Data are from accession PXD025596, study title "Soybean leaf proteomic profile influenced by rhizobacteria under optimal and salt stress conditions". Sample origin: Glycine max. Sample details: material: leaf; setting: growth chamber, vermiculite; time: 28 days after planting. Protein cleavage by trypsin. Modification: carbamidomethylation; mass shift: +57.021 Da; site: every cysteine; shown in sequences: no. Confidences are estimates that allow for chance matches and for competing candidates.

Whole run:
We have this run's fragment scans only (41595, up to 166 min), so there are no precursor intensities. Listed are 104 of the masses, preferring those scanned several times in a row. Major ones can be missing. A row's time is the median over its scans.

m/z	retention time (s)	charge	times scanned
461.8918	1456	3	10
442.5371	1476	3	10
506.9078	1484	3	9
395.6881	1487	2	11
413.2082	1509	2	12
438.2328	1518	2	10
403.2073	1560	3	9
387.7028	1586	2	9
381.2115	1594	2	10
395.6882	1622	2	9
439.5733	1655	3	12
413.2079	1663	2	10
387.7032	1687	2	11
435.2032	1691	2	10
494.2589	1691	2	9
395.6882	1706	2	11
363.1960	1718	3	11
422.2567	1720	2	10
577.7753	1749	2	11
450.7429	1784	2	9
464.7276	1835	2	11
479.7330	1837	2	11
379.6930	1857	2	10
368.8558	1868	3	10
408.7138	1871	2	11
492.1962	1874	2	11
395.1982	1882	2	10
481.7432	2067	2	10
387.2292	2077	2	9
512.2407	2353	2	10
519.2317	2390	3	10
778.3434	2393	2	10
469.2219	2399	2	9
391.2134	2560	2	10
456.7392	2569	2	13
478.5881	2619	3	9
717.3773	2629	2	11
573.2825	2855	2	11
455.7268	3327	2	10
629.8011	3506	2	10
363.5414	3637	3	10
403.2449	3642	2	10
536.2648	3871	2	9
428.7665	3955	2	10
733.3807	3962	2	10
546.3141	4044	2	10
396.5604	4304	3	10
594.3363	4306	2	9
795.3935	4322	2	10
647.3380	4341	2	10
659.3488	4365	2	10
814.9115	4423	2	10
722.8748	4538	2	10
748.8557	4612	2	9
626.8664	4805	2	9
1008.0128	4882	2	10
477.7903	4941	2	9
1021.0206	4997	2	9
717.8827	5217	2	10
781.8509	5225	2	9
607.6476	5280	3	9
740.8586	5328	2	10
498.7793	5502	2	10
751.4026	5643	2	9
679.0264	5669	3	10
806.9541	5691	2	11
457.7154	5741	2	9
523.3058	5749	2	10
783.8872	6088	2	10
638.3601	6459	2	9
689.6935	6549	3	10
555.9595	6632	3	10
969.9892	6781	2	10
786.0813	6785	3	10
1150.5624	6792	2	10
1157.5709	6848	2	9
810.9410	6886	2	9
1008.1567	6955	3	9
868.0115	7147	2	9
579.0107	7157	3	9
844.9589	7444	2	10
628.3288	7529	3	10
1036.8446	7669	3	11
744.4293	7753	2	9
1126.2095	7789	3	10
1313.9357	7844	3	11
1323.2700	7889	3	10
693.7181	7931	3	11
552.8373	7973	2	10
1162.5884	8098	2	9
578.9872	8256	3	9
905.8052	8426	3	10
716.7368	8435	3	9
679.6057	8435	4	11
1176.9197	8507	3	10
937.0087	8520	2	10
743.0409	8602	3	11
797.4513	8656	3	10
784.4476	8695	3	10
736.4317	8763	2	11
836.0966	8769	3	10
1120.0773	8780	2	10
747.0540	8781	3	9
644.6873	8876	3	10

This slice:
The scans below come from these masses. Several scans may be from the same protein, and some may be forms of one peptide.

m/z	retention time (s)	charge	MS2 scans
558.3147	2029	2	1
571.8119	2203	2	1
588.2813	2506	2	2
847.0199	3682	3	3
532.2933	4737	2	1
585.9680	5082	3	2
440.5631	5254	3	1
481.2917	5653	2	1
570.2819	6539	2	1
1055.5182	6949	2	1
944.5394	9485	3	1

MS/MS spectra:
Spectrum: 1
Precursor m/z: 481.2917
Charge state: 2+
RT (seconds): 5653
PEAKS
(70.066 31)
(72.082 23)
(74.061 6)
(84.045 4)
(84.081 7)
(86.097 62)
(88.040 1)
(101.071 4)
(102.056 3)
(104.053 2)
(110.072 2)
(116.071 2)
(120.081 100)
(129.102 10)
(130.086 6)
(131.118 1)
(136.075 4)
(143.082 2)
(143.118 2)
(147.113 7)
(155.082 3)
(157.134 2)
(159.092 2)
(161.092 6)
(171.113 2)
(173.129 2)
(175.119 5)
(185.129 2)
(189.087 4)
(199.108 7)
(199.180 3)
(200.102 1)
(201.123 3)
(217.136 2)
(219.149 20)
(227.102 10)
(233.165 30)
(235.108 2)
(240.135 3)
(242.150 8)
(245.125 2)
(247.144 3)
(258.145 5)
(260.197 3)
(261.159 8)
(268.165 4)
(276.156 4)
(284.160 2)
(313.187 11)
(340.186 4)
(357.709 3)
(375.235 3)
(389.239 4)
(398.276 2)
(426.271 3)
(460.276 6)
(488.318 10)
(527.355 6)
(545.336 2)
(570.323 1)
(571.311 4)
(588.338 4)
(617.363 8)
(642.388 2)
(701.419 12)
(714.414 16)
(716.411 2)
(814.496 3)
Peaks accounted for:
120.08,immonium F
86.10,immonium L/I
233.17,a2
701.42,y6
313.19,LQA internal
129.10,y1-H2O
242.15,LQ internal
261.16,b2
147.11,y1
84.08,immonium K-NH3
460.28,y4
130.09,y1-NH3
258.15,y2-H2O
84.05,immonium E-H2O
276.16,y2
389.24,y3
101.07,immonium Q
571.31,y5-NH3
588.34,y5
814.50,y7
102.06,immonium E
426.27,LLQA internal
185.13,AI internal
157.13,AI-CO internal
200.10,QA internal
570.32,y5-H2O
Proposed peptides:
1. FLLQAIEK (prob. 99%)

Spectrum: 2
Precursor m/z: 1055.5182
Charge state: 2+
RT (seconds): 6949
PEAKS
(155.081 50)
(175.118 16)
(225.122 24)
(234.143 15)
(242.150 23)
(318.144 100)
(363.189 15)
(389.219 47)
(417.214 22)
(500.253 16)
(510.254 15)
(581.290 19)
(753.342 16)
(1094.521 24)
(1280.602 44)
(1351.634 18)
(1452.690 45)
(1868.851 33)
Peaks accounted for:
318.14,PGY internal
155.08,PG internal
1452.69,y13
1280.60,y11
1868.85,y17
225.12,b2-NH3
1094.52,y10
242.15,b2
417.21,PGYV internal
581.29,y5
1351.63,y12
753.34,y7
510.25,y4
234.14,y2
363.19,y3
Proposed peptides:
1. LQPGYVTAWNNLGDAFESK (prob. 99%)

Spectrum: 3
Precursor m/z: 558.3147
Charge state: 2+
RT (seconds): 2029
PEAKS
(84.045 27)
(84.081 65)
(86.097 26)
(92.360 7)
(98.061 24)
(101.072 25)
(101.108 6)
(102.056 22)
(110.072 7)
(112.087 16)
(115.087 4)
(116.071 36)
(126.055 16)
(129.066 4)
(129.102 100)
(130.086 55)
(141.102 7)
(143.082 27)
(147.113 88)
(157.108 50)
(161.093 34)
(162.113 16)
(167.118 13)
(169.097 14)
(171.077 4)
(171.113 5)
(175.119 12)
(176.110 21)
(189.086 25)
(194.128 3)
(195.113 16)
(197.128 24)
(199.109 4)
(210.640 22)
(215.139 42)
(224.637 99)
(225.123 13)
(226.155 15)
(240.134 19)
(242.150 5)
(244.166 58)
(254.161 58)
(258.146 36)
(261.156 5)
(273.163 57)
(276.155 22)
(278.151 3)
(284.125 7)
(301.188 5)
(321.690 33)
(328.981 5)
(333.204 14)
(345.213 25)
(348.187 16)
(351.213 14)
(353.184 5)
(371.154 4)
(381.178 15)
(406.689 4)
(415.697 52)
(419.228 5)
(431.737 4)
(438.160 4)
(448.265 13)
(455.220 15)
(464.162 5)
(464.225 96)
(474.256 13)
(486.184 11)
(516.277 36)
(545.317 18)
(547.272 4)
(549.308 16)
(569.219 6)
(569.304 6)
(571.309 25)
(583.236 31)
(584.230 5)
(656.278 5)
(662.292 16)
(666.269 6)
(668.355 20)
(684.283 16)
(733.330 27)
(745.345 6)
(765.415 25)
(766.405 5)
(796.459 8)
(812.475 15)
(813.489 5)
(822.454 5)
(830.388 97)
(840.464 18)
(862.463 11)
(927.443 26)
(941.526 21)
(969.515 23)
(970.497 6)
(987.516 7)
Peaks accounted for:
129.10,y1-H2O
147.11,y1
84.08,immonium K-NH3
254.16,b2
273.16,b5++
130.09,y1-NH3
258.15,y2-H2O
321.69,b6++
84.05,immonium E-H2O
765.42,y7
571.31,y5
969.52,b9
102.06,immonium E
276.16,y2
668.36,y6
840.46,b8
545.32,b5
549.31,parent-H2O++
112.09,immonium R-NH3
812.48,a8
333.20,b3-H2O
351.21,b3
474.26,y4
448.27,b4
862.46,y8
101.11,immonium K
822.45,b8-H2O
431.74,y8++
Proposed peptides:
1. RPPPPPPTEK (prob. 99%)
Further peaks fit a co-eluting peptide: STPPADSDTPK, 2+, precursor 558.27. Ions: b2 189.09, y2 244.17, y3 345.21, y5 547.27, y8 830.39, y9 927.44

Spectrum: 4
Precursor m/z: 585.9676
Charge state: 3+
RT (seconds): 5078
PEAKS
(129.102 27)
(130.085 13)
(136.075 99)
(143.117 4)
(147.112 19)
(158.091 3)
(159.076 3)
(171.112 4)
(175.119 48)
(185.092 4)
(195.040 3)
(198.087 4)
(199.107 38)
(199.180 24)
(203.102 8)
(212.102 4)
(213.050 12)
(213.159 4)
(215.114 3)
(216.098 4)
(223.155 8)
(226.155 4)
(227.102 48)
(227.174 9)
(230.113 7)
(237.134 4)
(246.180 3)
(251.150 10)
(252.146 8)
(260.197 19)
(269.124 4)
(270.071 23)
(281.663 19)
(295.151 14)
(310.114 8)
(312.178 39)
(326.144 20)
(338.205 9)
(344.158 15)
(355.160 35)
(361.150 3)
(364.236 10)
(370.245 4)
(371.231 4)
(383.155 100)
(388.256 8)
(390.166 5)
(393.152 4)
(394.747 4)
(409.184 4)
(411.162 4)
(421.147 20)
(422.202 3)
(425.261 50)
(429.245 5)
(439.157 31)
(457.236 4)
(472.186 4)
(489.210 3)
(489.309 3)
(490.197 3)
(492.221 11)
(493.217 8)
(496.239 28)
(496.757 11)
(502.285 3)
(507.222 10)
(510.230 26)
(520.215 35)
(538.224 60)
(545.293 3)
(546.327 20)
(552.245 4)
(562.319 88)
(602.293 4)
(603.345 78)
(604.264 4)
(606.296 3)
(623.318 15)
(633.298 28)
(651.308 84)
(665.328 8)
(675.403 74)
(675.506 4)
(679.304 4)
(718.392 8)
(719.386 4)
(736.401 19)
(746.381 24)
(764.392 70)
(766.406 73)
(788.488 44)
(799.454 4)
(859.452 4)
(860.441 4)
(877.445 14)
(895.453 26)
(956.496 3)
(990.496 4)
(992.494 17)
Peaks accounted for:
136.08,immonium Y
651.31,b6
603.35,y6
766.41,y7
764.39,b7
538.22,b5
227.10,PE internal
199.11,PE-CO internal
520.22,b5-H2O
439.16,b4
633.30,b6-H2O
129.10,y1-H2O
895.45,y8
510.23,a5
746.38,b7-H2O
199.18,LL-CO internal
421.15,b4-H2O
546.33,y5
260.20,y2
147.11,y1
736.40,a7
992.49,y9
623.32,a6
344.16,GGTQ internal
877.45,y8-H2O
130.09,y1-NH3
496.76,y9++
227.17,LL internal
310.11,GDH internal
388.26,y3
230.11,TQ internal
390.17,PEY internal
411.16,a4
990.50,b9
719.39,y13-NH3++
370.25,y3-H2O
212.10,TQ-H2O internal
216.10,GGT internal
198.09,GGT-H2O internal
409.18,GDHV internal
237.13,HV internal
213.16,VL internal
371.23,y3-NH3
489.31,y4
159.08,a2
Proposed peptides:
1. EGDHVLLPEYGGTQIK (prob. 99%)

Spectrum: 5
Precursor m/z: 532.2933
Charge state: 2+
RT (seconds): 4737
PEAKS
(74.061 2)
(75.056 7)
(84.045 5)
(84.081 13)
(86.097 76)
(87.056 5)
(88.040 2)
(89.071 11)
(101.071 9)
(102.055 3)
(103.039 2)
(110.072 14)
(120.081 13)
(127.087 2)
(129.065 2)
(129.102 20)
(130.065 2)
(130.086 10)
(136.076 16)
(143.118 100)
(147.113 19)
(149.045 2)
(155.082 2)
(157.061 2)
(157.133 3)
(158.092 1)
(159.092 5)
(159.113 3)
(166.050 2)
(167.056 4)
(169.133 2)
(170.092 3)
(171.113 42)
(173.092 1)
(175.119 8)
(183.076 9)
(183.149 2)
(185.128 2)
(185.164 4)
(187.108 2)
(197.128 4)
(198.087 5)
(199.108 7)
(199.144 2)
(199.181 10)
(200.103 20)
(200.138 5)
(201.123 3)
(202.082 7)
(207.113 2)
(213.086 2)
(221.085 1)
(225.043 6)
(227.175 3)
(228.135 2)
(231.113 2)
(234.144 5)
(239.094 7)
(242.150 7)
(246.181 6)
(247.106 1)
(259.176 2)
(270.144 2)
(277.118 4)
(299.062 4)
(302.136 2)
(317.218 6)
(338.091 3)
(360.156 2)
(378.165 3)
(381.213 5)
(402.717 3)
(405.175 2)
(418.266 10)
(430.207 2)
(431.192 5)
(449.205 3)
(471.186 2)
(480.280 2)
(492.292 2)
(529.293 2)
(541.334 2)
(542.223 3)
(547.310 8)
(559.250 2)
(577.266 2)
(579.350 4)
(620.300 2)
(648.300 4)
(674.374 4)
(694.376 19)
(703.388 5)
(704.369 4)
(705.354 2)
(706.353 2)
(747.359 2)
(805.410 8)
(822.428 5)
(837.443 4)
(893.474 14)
Peaks accounted for:
143.12,a2
86.10,immonium L/I
171.11,b2
200.10,AQ internal
129.10,y1-H2O
694.38,y6
147.11,y1
893.47,y8
120.08,immonium F
84.08,immonium K-NH3
418.27,y4
130.09,y1-NH3
101.07,immonium Q
805.41,y7-NH3
547.31,y5
242.15,b3
246.18,y2
317.22,y3
84.05,immonium E-H2O
822.43,y7
277.12,FE internal
157.13,IA-CO internal
102.06,immonium E
402.72,y7-H2O++
378.17,FET internal
449.21,FETA internal
302.14,ETA internal
529.29,y5-H2O
360.16,FET-H2O internal
74.06,immonium T
155.08,TA-H2O internal
185.13,IA internal
405.18,QFE internal
173.09,TA internal
Proposed peptides:
1. GIAQFETAVK (prob. 99%)

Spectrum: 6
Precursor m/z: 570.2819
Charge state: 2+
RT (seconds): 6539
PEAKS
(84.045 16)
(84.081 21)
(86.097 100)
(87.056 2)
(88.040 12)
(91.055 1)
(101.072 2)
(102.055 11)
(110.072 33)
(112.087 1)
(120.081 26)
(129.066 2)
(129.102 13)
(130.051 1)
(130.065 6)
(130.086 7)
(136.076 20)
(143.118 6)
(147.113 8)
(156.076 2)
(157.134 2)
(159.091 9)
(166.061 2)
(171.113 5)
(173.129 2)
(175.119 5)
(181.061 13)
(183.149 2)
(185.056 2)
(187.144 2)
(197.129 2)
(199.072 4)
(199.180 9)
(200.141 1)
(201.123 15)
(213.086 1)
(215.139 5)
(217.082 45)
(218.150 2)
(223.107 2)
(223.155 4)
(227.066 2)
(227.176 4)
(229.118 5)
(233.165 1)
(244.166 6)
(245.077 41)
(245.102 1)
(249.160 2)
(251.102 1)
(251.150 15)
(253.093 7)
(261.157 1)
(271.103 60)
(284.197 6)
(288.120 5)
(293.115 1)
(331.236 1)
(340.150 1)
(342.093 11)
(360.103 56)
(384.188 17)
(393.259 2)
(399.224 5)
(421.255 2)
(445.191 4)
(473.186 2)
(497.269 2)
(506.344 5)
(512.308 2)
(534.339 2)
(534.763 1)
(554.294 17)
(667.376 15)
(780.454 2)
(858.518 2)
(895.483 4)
Peaks accounted for:
86.10,immonium L/I
271.10,y2
360.10,b3
217.08,a2
245.08,b2
110.07,immonium H
384.19,y3
554.29,y5
84.05,immonium E-H2O
201.12,DI-CO internal
251.15,LH internal
667.38,y6
88.04,a1
102.06,immonium E
342.09,b3-H2O
199.18,IL-CO internal
253.09,y2-H2O
143.12,LG-CO internal
284.20,ILG internal
171.11,LG internal
399.22,DILG internal
229.12,DI internal
445.19,a4
895.48,y8
223.16,LH-CO internal
227.18,IL internal
780.45,y7
421.26,GILH internal
227.07,b2-H2O
473.19,b4
497.27,y4
Proposed peptides:
1. DEDILGILHD (prob. 99%)

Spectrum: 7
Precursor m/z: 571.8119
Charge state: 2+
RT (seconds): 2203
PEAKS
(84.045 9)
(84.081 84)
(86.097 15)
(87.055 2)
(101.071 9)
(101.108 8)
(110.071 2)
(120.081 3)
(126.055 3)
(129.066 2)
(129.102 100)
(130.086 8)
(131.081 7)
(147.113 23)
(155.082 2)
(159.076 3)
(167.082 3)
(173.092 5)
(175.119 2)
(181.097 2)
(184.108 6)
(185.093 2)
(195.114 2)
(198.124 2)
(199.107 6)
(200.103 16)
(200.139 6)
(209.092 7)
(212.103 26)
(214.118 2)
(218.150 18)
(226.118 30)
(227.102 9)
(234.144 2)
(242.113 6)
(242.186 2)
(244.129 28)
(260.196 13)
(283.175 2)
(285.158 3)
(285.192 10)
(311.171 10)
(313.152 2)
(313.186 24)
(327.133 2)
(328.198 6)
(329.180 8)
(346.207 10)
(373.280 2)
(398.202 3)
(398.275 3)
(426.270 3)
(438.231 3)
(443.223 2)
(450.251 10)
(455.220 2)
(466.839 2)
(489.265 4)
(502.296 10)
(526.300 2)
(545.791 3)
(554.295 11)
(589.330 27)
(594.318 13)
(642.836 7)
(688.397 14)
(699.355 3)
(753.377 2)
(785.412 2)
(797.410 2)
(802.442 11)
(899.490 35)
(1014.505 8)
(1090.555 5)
Peaks accounted for:
129.10,y1-H2O
84.08,immonium K-NH3
899.49,y9
226.12,b2-H2O
244.13,b2
589.33,y6
212.10,PN internal
313.19,a3
147.11,y1
218.15,y2
200.10,QA internal
688.40,y7
554.30,b5
802.44,y8
311.17,PNV internal
346.21,y3
502.30,y5
450.25,y9++
101.07,immonium Q
227.10,b2-NH3
84.05,immonium Q-NH3
329.18,y3-NH3
130.09,y1-NH3
101.11,a1
1014.51,y10
328.20,y3-H2O
184.11,PN-CO internal
200.14,y2-H2O
285.16,GVQ internal
398.20,PNVS internal
455.22,b4
785.41,y8-NH3
87.06,immonium N
526.30,a5
797.41,b8
214.12,NV internal
Proposed peptides:
1. KDPNVSGVQAK (prob. 99%)

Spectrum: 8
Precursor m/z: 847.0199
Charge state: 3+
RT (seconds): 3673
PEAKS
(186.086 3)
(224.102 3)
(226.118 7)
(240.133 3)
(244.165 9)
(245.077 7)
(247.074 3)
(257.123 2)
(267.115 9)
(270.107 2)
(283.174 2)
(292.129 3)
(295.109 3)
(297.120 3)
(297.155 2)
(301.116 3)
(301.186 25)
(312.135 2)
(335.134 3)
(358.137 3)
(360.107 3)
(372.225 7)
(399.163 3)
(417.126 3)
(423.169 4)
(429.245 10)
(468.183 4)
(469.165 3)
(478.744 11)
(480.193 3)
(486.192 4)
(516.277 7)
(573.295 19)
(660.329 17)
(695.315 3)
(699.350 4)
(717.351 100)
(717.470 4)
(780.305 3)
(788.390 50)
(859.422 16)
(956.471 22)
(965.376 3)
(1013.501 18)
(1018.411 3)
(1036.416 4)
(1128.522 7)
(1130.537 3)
Peaks accounted for:
717.35,y9
788.39,y10
301.19,y3
956.47,y12
573.30,y7
1013.50,y13
660.33,y8
859.42,y11
478.74,y12++
429.25,y5
244.17,y2
267.12,a2
226.12,GPA internal
516.28,y6
372.23,y4
1128.52,y14
245.08,DE internal
699.35,y9-H2O
1036.42,b12
423.17,b3
780.31,b8
1018.41,b12-H2O
965.38,b11
240.13,PAA internal
247.07,MD internal
417.13,DEDG internal
186.09,QG internal
480.19,b4
292.13,YQ internal
295.11,b2
301.12,AGGD internal
270.11,DGP internal
297.16,GPAA internal
283.17,y3-H2O
257.12,QGA internal
Proposed peptides:
1. MYQGAGGDAGGAMDEDGPAAGSGSGAGPK (prob. 99%)

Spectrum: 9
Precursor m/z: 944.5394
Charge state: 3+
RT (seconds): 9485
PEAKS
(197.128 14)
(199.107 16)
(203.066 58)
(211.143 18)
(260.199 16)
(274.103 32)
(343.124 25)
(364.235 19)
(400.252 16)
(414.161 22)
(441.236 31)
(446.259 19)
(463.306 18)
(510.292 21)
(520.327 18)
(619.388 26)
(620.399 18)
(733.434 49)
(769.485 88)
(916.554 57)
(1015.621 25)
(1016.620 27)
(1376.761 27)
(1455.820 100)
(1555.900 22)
Peaks accounted for:
1455.82,y13
769.49,y7
203.07,b2
916.55,y8
274.10,b3
441.24,PTLE internal
1016.62,y9 13C
1376.76,b14
1015.62,y9
343.12,b4-H2O
414.16,b5-H2O
510.29,PLLAD internal
364.24,LHL internal
446.26,y4
211.14,PL internal
463.31,VLHL internal
199.11,PT internal
260.20,y2
197.13,VP internal
Proposed peptides:
1. SDASALNVGVLHLVPTLEVFPLLADLK (prob. 90%)

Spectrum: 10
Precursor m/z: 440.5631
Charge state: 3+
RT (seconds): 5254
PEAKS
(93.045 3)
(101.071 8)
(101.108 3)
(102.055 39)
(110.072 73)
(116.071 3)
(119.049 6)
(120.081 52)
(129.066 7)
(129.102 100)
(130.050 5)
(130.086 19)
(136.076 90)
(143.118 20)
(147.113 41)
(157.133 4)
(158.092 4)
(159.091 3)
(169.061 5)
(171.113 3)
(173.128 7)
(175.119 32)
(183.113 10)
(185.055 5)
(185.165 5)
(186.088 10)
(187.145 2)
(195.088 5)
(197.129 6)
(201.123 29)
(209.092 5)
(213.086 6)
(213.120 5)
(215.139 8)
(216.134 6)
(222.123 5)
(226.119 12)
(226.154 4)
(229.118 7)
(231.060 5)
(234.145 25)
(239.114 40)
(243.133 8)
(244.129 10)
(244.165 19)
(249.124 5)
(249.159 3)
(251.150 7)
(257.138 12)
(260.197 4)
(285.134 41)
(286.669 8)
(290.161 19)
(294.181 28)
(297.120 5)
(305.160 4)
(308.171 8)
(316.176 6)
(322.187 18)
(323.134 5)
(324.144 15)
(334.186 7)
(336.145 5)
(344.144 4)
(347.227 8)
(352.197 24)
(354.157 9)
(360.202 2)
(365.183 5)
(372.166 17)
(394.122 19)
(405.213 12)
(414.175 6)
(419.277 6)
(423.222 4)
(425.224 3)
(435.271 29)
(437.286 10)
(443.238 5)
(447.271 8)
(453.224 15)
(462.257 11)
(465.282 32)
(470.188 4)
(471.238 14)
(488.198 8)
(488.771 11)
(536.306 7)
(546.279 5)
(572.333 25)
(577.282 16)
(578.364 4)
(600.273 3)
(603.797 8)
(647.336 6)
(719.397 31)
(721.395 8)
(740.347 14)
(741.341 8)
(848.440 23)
Peaks accounted for:
110.07,immonium H
120.08,immonium F
102.06,immonium E
175.12,y1
719.40,y5
201.12,a2
435.27,y3
572.33,y4
848.44,y6
322.19,y2
405.21,KEF internal
488.77,y7++
603.80,y9++
286.67,y4++
488.20,DDKE internal
229.12,b2
414.18,EFH internal
546.28,y8++
344.14,b3
158.09,y1-NH3
305.16,y2-NH3
101.11,immonium K
360.20,y5++
Proposed peptides:
1. LDDKEFHLFR (prob. 99%)
Further peaks fit a co-eluting peptide: HTLIIYDDLSK, 3+, precursor 439.91. Ions: y1 147.11, y2 234.15, b2 239.11, y3 347.23, b3 352.20, y4 462.26, b4 465.28, y5 577.28, b5 578.36, y6 740.35

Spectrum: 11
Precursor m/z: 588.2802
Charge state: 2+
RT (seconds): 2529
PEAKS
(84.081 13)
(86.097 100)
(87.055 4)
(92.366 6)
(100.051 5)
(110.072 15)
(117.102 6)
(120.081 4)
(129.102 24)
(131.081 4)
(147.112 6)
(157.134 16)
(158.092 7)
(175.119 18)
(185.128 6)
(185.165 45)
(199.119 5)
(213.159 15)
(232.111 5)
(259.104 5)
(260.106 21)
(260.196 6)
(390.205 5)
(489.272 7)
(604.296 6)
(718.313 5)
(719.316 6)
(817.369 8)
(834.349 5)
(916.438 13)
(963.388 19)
Peaks accounted for:
86.10,immonium L/I
185.17,a2
963.39,y8
175.12,y1
213.16,b2
158.09,y1-NH3
489.27,y4
604.30,y5
719.32,y6
390.21,y3
834.35,y7
Proposed peptides:
1. IVEDDDVSQR (prob. 99%)

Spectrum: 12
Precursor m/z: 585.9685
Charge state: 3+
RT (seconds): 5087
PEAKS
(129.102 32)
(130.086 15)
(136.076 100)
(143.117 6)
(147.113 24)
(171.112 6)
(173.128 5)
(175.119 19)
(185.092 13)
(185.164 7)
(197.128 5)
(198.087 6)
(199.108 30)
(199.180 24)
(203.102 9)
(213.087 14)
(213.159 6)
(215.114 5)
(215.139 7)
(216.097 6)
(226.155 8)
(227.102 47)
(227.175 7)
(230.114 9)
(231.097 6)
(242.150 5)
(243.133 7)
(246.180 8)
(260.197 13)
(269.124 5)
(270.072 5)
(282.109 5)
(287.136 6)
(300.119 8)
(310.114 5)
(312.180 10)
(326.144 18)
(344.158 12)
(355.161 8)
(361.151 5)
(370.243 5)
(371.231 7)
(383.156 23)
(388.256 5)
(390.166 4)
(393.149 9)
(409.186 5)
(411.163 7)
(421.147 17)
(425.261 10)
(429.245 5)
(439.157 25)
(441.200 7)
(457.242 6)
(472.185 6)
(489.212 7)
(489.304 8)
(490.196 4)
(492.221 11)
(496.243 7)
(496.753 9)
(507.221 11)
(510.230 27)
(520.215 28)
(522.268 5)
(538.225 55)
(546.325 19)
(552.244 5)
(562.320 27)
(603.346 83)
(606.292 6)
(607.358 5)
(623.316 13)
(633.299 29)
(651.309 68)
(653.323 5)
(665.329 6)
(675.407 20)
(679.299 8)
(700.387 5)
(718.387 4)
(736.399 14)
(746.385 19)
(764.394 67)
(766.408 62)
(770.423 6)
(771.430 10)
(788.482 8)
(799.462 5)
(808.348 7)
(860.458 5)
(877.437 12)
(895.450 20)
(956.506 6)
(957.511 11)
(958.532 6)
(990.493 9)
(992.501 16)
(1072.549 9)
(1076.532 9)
The same precursor as scan 4 and at about the same time. Recurring here: scan 4's y3, y4, y5, y6, y7, y8, y9 and y9++.
Peaks accounted for:
136.08,immonium Y
603.35,y6
651.31,b6
764.39,b7
766.41,y7
538.23,b5
227.10,PE internal
129.10,y1-H2O
199.11,PE-CO internal
633.30,b6-H2O
520.22,b5-H2O
510.23,a5
439.16,b4
147.11,y1
199.18,LL-CO internal
895.45,y8
546.33,y5
746.39,b7-H2O
421.15,b4-H2O
992.50,y9
130.09,y1-NH3
736.40,a7
260.20,y2
623.32,a6
877.44,y8-H2O
344.16,GGTQ internal
496.75,y9++
990.49,b9
230.11,TQ internal
489.30,y4
371.23,y3-NH3
185.16,VL-CO internal
411.16,a4
227.18,LL internal
216.10,GGT internal
287.14,GTQ internal
213.16,VL internal
198.09,GGT-H2O internal
409.19,GDHV internal
310.11,GDH internal
269.12,GTQ-H2O internal
388.26,y3
370.24,y3-H2O
242.15,QI internal
390.17,PEY internal
Proposed peptides:
1. EGDHVLLPEYGGTQIK (prob. 99%)

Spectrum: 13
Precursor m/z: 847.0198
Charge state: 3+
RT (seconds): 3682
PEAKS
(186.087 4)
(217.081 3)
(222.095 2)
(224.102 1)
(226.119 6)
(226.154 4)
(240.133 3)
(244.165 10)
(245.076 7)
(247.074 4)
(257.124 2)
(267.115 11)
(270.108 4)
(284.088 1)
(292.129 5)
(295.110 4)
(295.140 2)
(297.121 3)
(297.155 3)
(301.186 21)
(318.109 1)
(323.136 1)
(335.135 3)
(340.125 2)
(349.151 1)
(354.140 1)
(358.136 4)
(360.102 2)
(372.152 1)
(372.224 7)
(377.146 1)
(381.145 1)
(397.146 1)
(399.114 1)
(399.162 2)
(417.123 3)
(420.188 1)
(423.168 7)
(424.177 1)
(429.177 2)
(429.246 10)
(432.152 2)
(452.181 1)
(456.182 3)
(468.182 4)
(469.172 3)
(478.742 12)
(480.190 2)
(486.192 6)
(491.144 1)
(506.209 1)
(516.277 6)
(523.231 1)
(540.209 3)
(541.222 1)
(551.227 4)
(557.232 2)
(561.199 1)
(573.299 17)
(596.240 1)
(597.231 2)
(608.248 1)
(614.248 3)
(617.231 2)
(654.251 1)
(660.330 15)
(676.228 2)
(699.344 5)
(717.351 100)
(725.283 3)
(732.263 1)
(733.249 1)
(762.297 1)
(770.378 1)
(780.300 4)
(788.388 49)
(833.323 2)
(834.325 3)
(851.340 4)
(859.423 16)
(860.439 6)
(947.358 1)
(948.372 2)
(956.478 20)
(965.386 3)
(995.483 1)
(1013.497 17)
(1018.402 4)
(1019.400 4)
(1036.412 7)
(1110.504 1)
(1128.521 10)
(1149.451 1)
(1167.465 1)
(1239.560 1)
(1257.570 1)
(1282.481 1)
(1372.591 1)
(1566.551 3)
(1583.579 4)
The same precursor as scan 8 and at about the same time. Shared peaks include scan 8's y8, y9, y10, y11, y12, y12++, y13 and y14.
Peaks accounted for:
717.35,y9
788.39,y10
301.19,y3
956.48,y12
1013.50,y13
573.30,y7
859.42,y11
660.33,y8
478.74,y12++
267.12,a2
429.25,y5
1128.52,y14
244.17,y2
423.17,b3
372.22,y4
1036.41,b12
245.08,DE internal
516.28,y6
226.12,GPA internal
292.13,YQ internal
699.34,y9-H2O
780.30,b8
551.23,b5
186.09,QG internal
851.34,b9
247.07,MD internal
1019.40,b12-H2O 13C
270.11,DGP internal
295.11,b2
226.15,y2-H2O
1018.40,b12-H2O
1583.58,b17
240.13,PAA internal
965.39,b11
217.08,DE-CO internal
417.12,DEDG internal
297.16,GPAA internal
1566.55,b17-NH3
833.32,b9-H2O
257.12,QGA internal
480.19,b4
360.10,DED internal
1372.59,y16
1257.57,y15
523.23,a5
1167.47,b13
349.15,YQG internal
1282.48,b14
1239.56,y15-H2O
770.38,y10-H2O
995.48,y13-H2O
1149.45,b13-H2O
491.14,MDED internal
608.25,b6
947.36,b11-H2O
1110.50,y14-H2O
420.19,YQGA internal
318.11,AMD internal
Proposed peptides:
1. MYQGAGGDAGGAMDEDGPAAGSGSGAGPK (prob. 99%)

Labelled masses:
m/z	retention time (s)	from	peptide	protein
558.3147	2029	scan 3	RPPPPPPTEK	Uncharacterized protein (I1JF09)
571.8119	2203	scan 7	KDPNVSGVQAK	Uncharacterized protein (I1JF09)
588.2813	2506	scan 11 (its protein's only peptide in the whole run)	IVEDDDVSQR	Cellulose synthase-like protein E1 (A0A0R0GJ77) (rests on one peptide)
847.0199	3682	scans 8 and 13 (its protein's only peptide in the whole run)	MYQGAGGDAGGAMDEDGPAAGSGSGAGPK	Uncharacterized protein (A0A0R4J4D6) (rests on one peptide)
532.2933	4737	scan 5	GIAQFETAVK	Uncharacterized protein (K7N441)
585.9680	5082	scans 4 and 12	EGDHVLLPEYGGTQIK	Protein groES (C6T4J1)
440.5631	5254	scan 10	LDDKEFHLFR	Protein groES (C6T4J1)
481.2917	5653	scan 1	FLLQAIEK	Uncharacterized protein (K7N441)
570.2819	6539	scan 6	DEDILGILHD	Protein groES (C6T4J1)
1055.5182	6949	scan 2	LQPGYVTAWNNLGDAFESK	Uncharacterized protein (K7N441)
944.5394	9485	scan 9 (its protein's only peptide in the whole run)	SDASALNVGVLHLVPTLEVFPLLADLK	Pantothenate kinase 2 (I1MTH1) (rests on one peptide)

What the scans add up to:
- Scans 1, 2 and 5: 3 peptides of Uncharacterized protein (LOC100800455, K7N441). These scans cover residues 245-252 and 280-308 of its 357 residues.
- Scans 3 and 7: 2 peptides of Uncharacterized protein (LOC100816211, I1JF09). These scans cover residues 101-121 of its 160 residues.
- Scans 4, 6, 10 and 12: 3 peptides of Protein groES (LOC100527505, C6T4J1). These scans cover residues 62-97 of its 97 residues.